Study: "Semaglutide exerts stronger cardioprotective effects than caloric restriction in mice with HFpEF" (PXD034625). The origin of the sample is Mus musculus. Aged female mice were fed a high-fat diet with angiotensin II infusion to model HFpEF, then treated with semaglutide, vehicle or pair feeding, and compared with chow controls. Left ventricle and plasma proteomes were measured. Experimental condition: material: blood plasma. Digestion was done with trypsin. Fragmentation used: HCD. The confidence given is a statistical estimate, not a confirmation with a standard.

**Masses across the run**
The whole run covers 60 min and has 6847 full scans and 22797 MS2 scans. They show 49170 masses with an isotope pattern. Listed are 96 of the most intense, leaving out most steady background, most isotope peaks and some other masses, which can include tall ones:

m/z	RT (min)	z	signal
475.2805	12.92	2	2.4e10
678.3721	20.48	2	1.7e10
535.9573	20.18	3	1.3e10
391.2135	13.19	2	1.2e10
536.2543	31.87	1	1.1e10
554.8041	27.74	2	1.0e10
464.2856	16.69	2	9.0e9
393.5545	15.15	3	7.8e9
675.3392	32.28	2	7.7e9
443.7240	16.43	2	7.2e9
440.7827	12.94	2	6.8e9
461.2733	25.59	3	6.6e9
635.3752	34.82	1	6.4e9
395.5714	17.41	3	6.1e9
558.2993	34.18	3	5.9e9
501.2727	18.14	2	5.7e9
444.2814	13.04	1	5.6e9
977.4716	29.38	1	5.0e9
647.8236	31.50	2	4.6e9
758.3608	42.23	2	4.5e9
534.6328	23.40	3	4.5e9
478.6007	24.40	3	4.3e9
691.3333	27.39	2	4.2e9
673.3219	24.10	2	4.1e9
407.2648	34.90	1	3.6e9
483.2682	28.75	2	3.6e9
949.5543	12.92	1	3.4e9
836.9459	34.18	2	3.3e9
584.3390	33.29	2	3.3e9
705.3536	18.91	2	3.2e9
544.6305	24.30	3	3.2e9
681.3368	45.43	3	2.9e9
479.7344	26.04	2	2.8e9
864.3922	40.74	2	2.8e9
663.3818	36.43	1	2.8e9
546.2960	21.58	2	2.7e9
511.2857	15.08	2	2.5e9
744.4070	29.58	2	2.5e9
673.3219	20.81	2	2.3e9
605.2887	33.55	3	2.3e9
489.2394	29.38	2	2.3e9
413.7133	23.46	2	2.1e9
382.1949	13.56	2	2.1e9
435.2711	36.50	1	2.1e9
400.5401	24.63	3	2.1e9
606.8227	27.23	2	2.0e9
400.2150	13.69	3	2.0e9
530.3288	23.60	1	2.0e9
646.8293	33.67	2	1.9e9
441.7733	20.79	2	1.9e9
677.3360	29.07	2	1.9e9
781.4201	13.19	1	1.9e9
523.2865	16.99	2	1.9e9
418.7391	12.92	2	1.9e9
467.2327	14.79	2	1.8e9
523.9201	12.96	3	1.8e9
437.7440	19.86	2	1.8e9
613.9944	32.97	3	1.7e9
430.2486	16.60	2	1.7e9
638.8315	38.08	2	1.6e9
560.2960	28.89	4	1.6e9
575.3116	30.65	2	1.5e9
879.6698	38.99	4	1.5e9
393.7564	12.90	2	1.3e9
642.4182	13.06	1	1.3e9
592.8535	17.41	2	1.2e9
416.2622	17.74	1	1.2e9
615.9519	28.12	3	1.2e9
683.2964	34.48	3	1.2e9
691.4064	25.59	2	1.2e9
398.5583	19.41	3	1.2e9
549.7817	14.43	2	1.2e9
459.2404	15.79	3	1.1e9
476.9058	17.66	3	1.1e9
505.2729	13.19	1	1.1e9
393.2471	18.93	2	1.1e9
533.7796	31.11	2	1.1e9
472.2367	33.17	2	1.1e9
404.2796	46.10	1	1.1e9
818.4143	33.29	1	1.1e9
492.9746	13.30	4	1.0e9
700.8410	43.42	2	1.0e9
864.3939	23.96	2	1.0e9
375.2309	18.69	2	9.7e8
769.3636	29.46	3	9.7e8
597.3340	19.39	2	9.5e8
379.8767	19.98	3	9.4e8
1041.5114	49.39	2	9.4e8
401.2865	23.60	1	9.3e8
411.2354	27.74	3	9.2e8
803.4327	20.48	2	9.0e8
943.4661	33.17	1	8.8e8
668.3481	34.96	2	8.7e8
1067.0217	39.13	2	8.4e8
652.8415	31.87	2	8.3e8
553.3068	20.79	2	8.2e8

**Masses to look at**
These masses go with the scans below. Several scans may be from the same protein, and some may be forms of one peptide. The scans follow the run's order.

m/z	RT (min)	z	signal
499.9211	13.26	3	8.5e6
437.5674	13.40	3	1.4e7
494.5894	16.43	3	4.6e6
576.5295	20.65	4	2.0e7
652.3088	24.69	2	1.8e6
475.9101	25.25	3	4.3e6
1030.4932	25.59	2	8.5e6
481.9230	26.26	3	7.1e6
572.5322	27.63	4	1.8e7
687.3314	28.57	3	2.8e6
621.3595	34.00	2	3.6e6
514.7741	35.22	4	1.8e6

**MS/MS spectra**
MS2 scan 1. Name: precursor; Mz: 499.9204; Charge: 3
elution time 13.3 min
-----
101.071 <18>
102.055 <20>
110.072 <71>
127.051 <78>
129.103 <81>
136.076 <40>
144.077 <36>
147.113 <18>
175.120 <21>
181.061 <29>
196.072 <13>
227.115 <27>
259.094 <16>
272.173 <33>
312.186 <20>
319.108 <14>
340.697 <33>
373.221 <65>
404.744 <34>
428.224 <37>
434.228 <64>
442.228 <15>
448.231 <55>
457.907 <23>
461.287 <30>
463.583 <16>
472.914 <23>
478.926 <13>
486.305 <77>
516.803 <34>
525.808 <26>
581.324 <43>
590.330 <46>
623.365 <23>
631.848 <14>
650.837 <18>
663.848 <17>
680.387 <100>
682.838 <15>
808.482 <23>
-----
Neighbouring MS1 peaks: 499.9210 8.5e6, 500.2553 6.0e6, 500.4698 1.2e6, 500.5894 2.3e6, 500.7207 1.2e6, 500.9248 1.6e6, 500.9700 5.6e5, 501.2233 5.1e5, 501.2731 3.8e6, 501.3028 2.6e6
Interpreted peaks: 175.120 (y1); 272.173 (y2); 373.221 (y3); 486.305 (y4); 623.365 (y5); 312.186 (y5 2+); 680.387 (y6); 340.697 (y6 2+); 808.482 (y7); 404.744 (y7 2+); 461.287 (y8 2+); 525.808 (y9 2+); 590.330 (y10 2+); 663.848 (y11 2+); 319.108 (b2); 516.803 (y9-H2O 2+); 581.324 (y10-H2O 2+); 631.848 (y11-CH4SO 2+); 144.077 (a1); 259.094 (int EE); 102.055 (imm(E)); 110.072 (imm(H))
Best match: (+57.02)-NM(+15.99)EELKGHLTPR (85%)
Source protein: Apolipoprotein A-IV (Apoa4, P06728)

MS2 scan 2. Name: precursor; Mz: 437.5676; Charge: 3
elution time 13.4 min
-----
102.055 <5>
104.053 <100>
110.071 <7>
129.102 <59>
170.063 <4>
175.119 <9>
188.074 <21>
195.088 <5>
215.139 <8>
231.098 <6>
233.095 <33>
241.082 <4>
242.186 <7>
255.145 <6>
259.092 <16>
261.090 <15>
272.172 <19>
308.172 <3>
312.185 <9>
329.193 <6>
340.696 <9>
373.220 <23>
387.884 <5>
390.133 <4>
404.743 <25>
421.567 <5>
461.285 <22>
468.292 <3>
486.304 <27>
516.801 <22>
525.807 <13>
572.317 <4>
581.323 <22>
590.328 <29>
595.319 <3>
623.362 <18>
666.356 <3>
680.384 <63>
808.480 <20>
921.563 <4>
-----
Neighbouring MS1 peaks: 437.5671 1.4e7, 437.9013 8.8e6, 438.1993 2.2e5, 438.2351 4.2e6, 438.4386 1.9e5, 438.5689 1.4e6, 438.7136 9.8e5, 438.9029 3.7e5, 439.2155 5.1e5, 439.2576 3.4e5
Compared with scan 1, this peptide measures about 187.06 Da lighter. The peaks in common include scan 1's y5 2+, y6, y6 2+, y7, y7 2+, y8 2+, y9 2+ and y10 2+.
Interpreted peaks: 175.119 (y1); 272.172 (y2); 373.220 (y3); 486.304 (y4); 623.362 (y5); 312.185 (y5 2+); 680.384 (y6); 340.696 (y6 2+); 808.480 (y7); 404.743 (y7 2+); 921.563 (y8); 461.285 (y8 2+); 525.807 (y9 2+); 590.328 (y10 2+); 261.090 (b2); 390.133 (b3); 255.145 (y2-NH3); 468.292 (y4-H2O); 516.801 (y9-H2O 2+); 581.323 (y10-H2O 2+); 233.095 (a2); 195.088 (int GH); 215.139 (int LT); 231.098 (int EE-CO); 241.082 (int EE-H2O); 242.186 (int LK); 259.092 (int EE); 308.172 (int GHL); 102.055 (imm(E)); 104.053 (imm(M)); 110.071 (imm(H))
Best match: MEELKGHLTPR (99%)
Source protein: Apolipoprotein A-IV (Apoa4, P06728)

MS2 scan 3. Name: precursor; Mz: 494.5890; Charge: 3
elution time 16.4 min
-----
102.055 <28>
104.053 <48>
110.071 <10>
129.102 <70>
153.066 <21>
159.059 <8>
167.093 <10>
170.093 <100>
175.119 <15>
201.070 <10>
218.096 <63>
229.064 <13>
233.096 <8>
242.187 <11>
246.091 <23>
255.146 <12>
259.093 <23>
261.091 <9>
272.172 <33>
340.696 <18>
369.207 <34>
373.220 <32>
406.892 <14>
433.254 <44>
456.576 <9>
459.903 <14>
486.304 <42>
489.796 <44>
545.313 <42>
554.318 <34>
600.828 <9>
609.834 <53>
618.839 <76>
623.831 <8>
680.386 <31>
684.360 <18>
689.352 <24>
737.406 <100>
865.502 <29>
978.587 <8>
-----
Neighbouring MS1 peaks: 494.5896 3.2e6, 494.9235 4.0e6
Compared with scan 1, the neutral mass is about 15.99 Da lighter. The peaks in common include that scan's y1, y2, y3 and y4.
Interpreted peaks: 175.119 (y1); 272.172 (y2); 373.220 (y3); 486.304 (y4); 680.386 (y5); 340.696 (y5 2+); 737.406 (y6); 369.207 (y6 2+); 865.502 (y7); 433.254 (y7 2+); 978.587 (y8); 489.796 (y8 2+); 554.318 (y9 2+); 618.839 (y10 2+); 684.360 (y11 2+); 456.576 (y11 3+); 246.091 (b2); 255.146 (y2-NH3); 545.313 (y9-H2O 2+); 609.834 (y10-H2O 2+); 229.064 (b2-NH3); 218.096 (a2); 233.096 (int ME-CO); 242.187 (int LK); 259.093 (int EE); 261.091 (int ME); 102.055 (imm(E)); 104.053 (imm(M)); 110.071 (imm(H))
Best match: NMEELKGH(+57.02)LTPR (90%)
Source protein: Apolipoprotein A-IV (Apoa4, P06728)

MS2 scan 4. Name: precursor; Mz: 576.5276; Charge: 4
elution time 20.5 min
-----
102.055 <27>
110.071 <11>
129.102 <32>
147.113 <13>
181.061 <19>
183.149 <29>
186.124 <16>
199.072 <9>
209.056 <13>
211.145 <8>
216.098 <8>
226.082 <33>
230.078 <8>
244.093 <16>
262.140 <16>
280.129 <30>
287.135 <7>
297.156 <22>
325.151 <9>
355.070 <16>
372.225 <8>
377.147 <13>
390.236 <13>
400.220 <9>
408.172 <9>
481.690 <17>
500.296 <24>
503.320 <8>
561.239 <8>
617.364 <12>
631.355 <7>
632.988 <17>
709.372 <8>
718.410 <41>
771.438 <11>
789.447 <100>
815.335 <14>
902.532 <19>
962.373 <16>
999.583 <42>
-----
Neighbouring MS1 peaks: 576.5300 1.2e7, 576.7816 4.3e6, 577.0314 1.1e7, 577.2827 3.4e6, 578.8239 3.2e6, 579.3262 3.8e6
Interpreted peaks: 147.113 (y1); 262.140 (y2); 390.236 (y3); 503.320 (y4); 617.364 (y5); 718.410 (y6); 789.447 (y7); 902.532 (y8); 999.583 (y9); 500.296 (y9 2+); 244.093 (b2); 129.102 (y1-H2O); 372.225 (y3-H2O); 771.438 (y7-H2O); 226.082 (b2-H2O); 102.055 (a1); 216.098 (a2); 183.149 (int PL-CO); 211.145 (int PL); 230.078 (int DN); 287.135 (int ATN); 400.220 (int LATN); 110.071 (imm(H))
Best match: ENMDNLHTSMMPLATNLKDK (85%)

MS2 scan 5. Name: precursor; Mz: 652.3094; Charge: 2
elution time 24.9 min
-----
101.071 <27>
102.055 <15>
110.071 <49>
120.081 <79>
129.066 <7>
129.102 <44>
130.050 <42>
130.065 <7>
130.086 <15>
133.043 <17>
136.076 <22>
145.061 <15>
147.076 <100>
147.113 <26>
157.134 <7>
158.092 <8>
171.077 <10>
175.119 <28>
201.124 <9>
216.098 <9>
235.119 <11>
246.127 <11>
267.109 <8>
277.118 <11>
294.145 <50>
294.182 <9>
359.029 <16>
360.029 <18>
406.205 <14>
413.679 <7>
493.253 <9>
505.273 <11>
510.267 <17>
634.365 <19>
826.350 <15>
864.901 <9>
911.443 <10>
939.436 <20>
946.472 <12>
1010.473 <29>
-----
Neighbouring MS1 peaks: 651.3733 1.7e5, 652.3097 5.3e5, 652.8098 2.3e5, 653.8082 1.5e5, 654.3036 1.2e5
Interpreted peaks: 147.076 (y1); 294.145 (y2); 493.253 (b4); 826.350 (b7); 413.679 (b7 2+); 939.436 (b8); 1010.473 (b9); 129.066 (y1-H2O); 130.050 (y1-NH3); 277.118 (y2-NH3); 946.472 (b9-CH4SO); 911.443 (a8); 101.071 (imm(Q)); 102.055 (imm(E)); 110.071 (imm(H)); 120.081 (imm(F))
Best match: LNHQM(+15.99)EGLAFQ (85%) or LNH(+15.99)QMEGLAFQ (10%)
Positional isomers that this scan does not fully resolve.
Source protein: Apolipoprotein A-IV (Apoa4, P06728)

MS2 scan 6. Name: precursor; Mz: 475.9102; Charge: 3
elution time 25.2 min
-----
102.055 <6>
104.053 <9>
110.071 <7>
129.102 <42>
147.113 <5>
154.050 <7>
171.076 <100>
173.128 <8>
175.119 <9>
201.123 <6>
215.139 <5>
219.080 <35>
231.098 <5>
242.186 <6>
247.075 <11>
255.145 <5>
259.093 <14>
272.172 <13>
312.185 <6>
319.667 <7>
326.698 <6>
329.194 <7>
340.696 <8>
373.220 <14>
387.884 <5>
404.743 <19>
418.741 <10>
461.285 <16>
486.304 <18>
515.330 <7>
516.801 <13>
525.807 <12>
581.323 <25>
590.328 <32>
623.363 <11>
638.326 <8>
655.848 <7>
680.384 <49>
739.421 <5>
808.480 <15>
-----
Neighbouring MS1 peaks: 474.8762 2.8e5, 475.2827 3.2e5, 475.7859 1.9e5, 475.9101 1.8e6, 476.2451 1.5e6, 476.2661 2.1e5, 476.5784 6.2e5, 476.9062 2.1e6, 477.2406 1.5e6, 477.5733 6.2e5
Against scan 3, this peptide measures about 56.04 Da lighter. The peaks in common include scan 3's y1, y2, y3 and y4.
Interpreted peaks: 175.119 (y1); 272.172 (y2); 373.220 (y3); 486.304 (y4); 623.363 (y5); 312.185 (y5 2+); 680.384 (y6); 340.696 (y6 2+); 808.480 (y7); 404.743 (y7 2+); 461.285 (y8 2+); 525.807 (y9 2+); 590.328 (y10 2+); 655.848 (y11 2+); 247.075 (b2); 255.145 (y2-NH3); 516.801 (y9-H2O 2+); 581.323 (y10-H2O 2+); 219.080 (a2); 215.139 (int LT); 231.098 (int EE-CO); 242.186 (int LK); 259.093 (int EE); 102.055 (imm(E)); 104.053 (imm(M)); 110.071 (imm(H))
Best match: N(+0.98)MEELKGHLTPR (99%)
Source protein: Apolipoprotein A-IV (Apoa4, P06728)

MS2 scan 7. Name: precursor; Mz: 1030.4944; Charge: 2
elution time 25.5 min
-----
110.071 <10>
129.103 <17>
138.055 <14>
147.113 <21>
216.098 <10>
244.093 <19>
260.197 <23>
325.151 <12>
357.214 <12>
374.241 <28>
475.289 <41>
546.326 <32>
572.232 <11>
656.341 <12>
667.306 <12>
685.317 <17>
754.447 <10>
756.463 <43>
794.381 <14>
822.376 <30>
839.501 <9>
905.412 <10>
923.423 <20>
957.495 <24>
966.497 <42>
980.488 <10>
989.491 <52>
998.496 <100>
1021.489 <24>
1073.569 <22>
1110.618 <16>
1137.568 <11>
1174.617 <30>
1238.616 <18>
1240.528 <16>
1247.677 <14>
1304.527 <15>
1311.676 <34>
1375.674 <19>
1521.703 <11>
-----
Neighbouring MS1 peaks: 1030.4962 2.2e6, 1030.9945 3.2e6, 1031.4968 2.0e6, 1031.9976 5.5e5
Interpreted peaks: 147.113 (y1); 260.197 (y2); 374.241 (y3); 475.289 (y4); 546.326 (y5); 756.463 (y7); 1137.568 (y10); 1238.616 (y11); 1375.674 (y12); 244.093 (b2); 572.232 (b5); 685.317 (b6); 822.376 (b7); 923.423 (b8); 1304.527 (b11); 129.103 (y1-H2O); 357.214 (y3-NH3); 839.501 (y8-CH4SO); 1073.569 (y10-CH4SO); 1174.617 (y11-CH4SO); 1311.676 (y12-CH4SO); 325.151 (b3-H2O); 667.306 (b6-H2O); 905.412 (b8-H2O); 1240.528 (b11-CH4SO); 1521.703 (b14-CH4SO); 216.098 (a2); 794.381 (a7); 998.496 (precursor-CH4SO 2+); 1021.489 (precursor-H2O 2+); 110.071 (imm(H))
Best match: ENVDNLHTSM(+15.99)M(+15.99)PLATNLK (99%)
Source protein: Apolipoprotein A-IV (Apoa4, P06728)

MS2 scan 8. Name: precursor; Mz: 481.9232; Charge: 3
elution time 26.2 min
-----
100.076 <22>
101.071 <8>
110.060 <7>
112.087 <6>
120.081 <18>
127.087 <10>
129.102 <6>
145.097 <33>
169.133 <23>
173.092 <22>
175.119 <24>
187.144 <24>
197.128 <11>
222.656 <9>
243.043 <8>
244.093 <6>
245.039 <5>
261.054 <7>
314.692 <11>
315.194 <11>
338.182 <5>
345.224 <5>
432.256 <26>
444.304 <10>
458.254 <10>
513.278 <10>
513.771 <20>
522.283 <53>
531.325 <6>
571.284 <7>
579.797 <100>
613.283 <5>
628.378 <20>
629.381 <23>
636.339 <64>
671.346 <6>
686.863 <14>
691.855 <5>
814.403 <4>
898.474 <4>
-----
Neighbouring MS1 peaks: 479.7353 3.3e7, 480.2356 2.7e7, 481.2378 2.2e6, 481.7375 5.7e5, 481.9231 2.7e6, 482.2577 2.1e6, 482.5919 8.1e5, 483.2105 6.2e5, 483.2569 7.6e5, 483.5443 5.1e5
Interpreted peaks: 175.119 (y1); 444.304 (y3); 222.656 (y3 2+); 458.254 (y7 2+); 522.283 (y8 2+); 579.797 (y9 2+); 636.339 (y10 2+); 686.863 (y11 2+); 173.092 (b2); 671.346 (y5-NH3); 898.474 (y7-NH3); 513.278 (y8-H2O 2+); 513.771 (y8-NH3 2+); 571.284 (y9-NH3 2+); 145.097 (a2); 244.093 (int DQ); 101.071 (imm(Q)); 112.087 (imm(R-NH3))
Best match: ATIDQNLEDLRR (99%)
Source protein: Apolipoprotein A-IV (Apoa4, P06728)

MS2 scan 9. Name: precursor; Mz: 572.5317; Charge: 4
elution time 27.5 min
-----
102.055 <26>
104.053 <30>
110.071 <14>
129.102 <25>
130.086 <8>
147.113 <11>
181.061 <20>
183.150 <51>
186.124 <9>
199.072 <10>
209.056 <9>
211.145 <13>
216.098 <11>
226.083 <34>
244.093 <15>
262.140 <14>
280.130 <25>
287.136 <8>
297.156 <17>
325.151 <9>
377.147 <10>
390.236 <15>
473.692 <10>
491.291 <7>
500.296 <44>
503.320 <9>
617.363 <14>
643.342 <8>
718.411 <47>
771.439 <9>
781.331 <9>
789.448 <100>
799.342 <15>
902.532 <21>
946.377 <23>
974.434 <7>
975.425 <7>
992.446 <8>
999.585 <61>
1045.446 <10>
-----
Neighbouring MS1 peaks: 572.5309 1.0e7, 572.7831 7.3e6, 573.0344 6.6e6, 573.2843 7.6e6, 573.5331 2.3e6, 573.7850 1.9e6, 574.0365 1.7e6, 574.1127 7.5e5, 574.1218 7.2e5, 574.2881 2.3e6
Interpreted peaks: 147.113 (y1); 262.140 (y2); 390.236 (y3); 503.320 (y4); 617.363 (y5); 718.411 (y6); 789.448 (y7); 902.532 (y8); 999.585 (y9); 500.296 (y9 2+); 244.093 (b2); 129.102 (y1-H2O); 130.086 (y1-NH3); 771.439 (y7-H2O); 491.291 (y9-H2O 2+); 226.083 (b2-H2O); 325.151 (b3-H2O); 992.446 (b9-H2O); 102.055 (a1); 216.098 (a2); 183.150 (int PL-CO); 211.145 (int PL); 287.136 (int ATN); 104.053 (imm(M)); 110.071 (imm(H))
Best match: ENVDNLHTSM(+15.99)MPLATNLKDK (50%) or ENVDNLHTSMM(+15.99)PLATNLKDK (50%)
Positional isomers that this scan does not fully resolve.
Source protein: Apolipoprotein A-IV (Apoa4, P06728)

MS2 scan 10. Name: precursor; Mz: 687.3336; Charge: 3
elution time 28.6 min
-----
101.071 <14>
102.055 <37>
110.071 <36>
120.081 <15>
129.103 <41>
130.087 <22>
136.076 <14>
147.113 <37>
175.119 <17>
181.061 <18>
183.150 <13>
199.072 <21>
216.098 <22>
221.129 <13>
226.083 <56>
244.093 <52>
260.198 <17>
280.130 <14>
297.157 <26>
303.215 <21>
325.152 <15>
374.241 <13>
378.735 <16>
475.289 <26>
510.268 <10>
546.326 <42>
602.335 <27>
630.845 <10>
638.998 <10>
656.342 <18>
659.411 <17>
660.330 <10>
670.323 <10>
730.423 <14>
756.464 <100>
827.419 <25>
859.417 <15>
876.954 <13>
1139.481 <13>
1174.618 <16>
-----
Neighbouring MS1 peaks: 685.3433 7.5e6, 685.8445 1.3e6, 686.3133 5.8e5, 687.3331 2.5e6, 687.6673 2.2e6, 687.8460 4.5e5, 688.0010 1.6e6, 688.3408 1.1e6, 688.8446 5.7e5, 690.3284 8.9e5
The same neutral mass as scan 7, at another charge, but 3 min later. Shared peaks include that scan's b2, y1, y2, y3, y4, y5 and y7.
Interpreted peaks: 147.113 (y1); 260.198 (y2); 374.241 (y3); 475.289 (y4); 546.326 (y5); 659.411 (y6); 756.464 (y7); 378.735 (y7 2+); 859.417 (y15 2+); 244.093 (b2); 129.103 (y1-H2O); 130.087 (y1-NH3); 1174.618 (y11-CH4SO); 827.419 (y15-CH4SO 2+); 226.083 (b2-H2O); 325.152 (b3-H2O); 1139.481 (b10-H2O); 102.055 (a1); 216.098 (a2); 110.071 (imm(H))
Best match: ENVDNLHTSM(+15.99)M(+15.99)PLATNLK (99%)
Source protein: Apolipoprotein A-IV (Apoa4, P06728)

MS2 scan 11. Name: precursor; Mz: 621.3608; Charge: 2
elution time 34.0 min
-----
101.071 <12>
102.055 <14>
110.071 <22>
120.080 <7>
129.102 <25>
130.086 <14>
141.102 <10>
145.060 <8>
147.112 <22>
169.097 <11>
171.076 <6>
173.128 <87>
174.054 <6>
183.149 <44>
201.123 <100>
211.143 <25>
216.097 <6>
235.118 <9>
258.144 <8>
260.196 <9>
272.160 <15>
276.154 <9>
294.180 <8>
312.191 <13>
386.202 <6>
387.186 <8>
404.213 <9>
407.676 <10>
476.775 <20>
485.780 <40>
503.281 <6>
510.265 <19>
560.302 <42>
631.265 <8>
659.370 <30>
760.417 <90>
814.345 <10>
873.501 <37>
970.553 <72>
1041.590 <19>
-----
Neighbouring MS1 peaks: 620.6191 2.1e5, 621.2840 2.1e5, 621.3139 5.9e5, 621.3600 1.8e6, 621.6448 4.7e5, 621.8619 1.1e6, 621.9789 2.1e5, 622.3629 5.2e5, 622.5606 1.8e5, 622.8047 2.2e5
Interpreted peaks: 147.112 (y1); 276.154 (y2); 404.213 (y3); 503.281 (y4); 560.302 (y5); 659.370 (y6); 760.417 (y7); 873.501 (y8); 970.553 (y9); 485.780 (y9 2+); 1041.590 (y10); 201.123 (b2); 272.160 (b3); 129.102 (y1-H2O); 130.086 (y1-NH3); 258.144 (y2-H2O); 386.202 (y3-H2O); 387.186 (y3-NH3); 476.775 (y9-H2O 2+); 173.128 (a2); 141.102 (int AP-CO); 169.097 (int AP); 183.149 (int PL-CO); 211.143 (int PL); 294.180 (int PLT-H2O); 312.191 (int PLT); 101.071 (imm(Q)); 102.055 (imm(E))
Best match: SLAPLTVGVQEK (99%)
Source protein: Apolipoprotein A-IV (Apoa4, P06728)

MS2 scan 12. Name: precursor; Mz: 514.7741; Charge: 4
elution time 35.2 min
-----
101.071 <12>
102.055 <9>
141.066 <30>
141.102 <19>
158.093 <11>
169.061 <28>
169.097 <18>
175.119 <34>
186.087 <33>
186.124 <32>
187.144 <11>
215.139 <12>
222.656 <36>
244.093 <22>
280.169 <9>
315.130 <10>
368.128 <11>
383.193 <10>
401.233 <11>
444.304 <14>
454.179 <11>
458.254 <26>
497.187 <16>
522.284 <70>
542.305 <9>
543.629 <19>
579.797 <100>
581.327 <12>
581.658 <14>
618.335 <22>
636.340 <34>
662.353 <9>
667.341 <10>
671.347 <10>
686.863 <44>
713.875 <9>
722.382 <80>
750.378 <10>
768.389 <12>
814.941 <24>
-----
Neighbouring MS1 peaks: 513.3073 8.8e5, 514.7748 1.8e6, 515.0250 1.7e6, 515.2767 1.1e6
Against scan 8, this peptide measures about 612.32 Da heavier. Recurring here: scan 8's y1, y3, y3 2+, y7 2+, y8 2+, y9 2+, y10 2+ and y11 2+.
Interpreted peaks: 175.119 (y1); 444.304 (y3); 222.656 (y3 2+); 280.169 (y4 2+); 401.233 (y6 2+); 458.254 (y7 2+); 522.284 (y8 2+); 579.797 (y9 2+); 636.340 (y10 2+); 686.863 (y11 2+); 722.382 (y12 2+); 814.941 (y13 2+); 543.629 (y13 3+); 581.327 (y14 3+); 662.353 (y16 3+); 186.087 (b2); 315.130 (b3); 542.305 (y4-NH3); 671.347 (y5-NH3); 713.875 (y12-NH3 2+); 169.061 (b2-NH3); 667.341 (b6-NH3); 768.389 (b7-NH3); 158.093 (a2); 187.144 (int TI-CO); 215.139 (int TI); 244.093 (int NE); 101.071 (imm(Q)); 102.055 (imm(E)); 581.658 (y14 3+ isotope)
Best match: ANELK(+57.02)ATIDQNLEDLRR (90%)
Source protein: Apolipoprotein A-IV (Apoa4, P06728)

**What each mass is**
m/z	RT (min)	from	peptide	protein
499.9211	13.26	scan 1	(+57.02)-NM(+15.99)EELKGHLTPR	Apoa4
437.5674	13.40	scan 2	MEELKGHLTPR	Apoa4
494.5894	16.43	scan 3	NMEELKGH(+57.02)LTPR	Apoa4
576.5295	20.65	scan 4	ENMDNLHTSMMPLATNLKDK	-
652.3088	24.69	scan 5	LNHQM(+15.99)EGLAFQ (site uncertain)	Apoa4
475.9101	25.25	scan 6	N(+0.98)MEELKGHLTPR	Apoa4
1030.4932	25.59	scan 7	ENVDNLHTSM(+15.99)M(+15.99)PLATNLK	Apoa4
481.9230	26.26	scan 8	ATIDQNLEDLRR	Apoa4
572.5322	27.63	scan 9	ENVDNLHTSM(+15.99)MPLATNLKDK (site uncertain)	Apoa4
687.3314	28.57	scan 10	ENVDNLHTSM(+15.99)M(+15.99)PLATNLK	Apoa4
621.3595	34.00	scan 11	SLAPLTVGVQEK	Apoa4
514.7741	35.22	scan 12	ANELK(+57.02)ATIDQNLEDLRR	Apoa4

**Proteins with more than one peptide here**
- Scans 1, 2, 3, 5, 6, 7, 8, 9, 10, 11 and 12: 8 peptides of Apolipoprotein A-IV (Apoa4, P06728). These scans cover residues 170-189 and 193-244 of its 395 residues.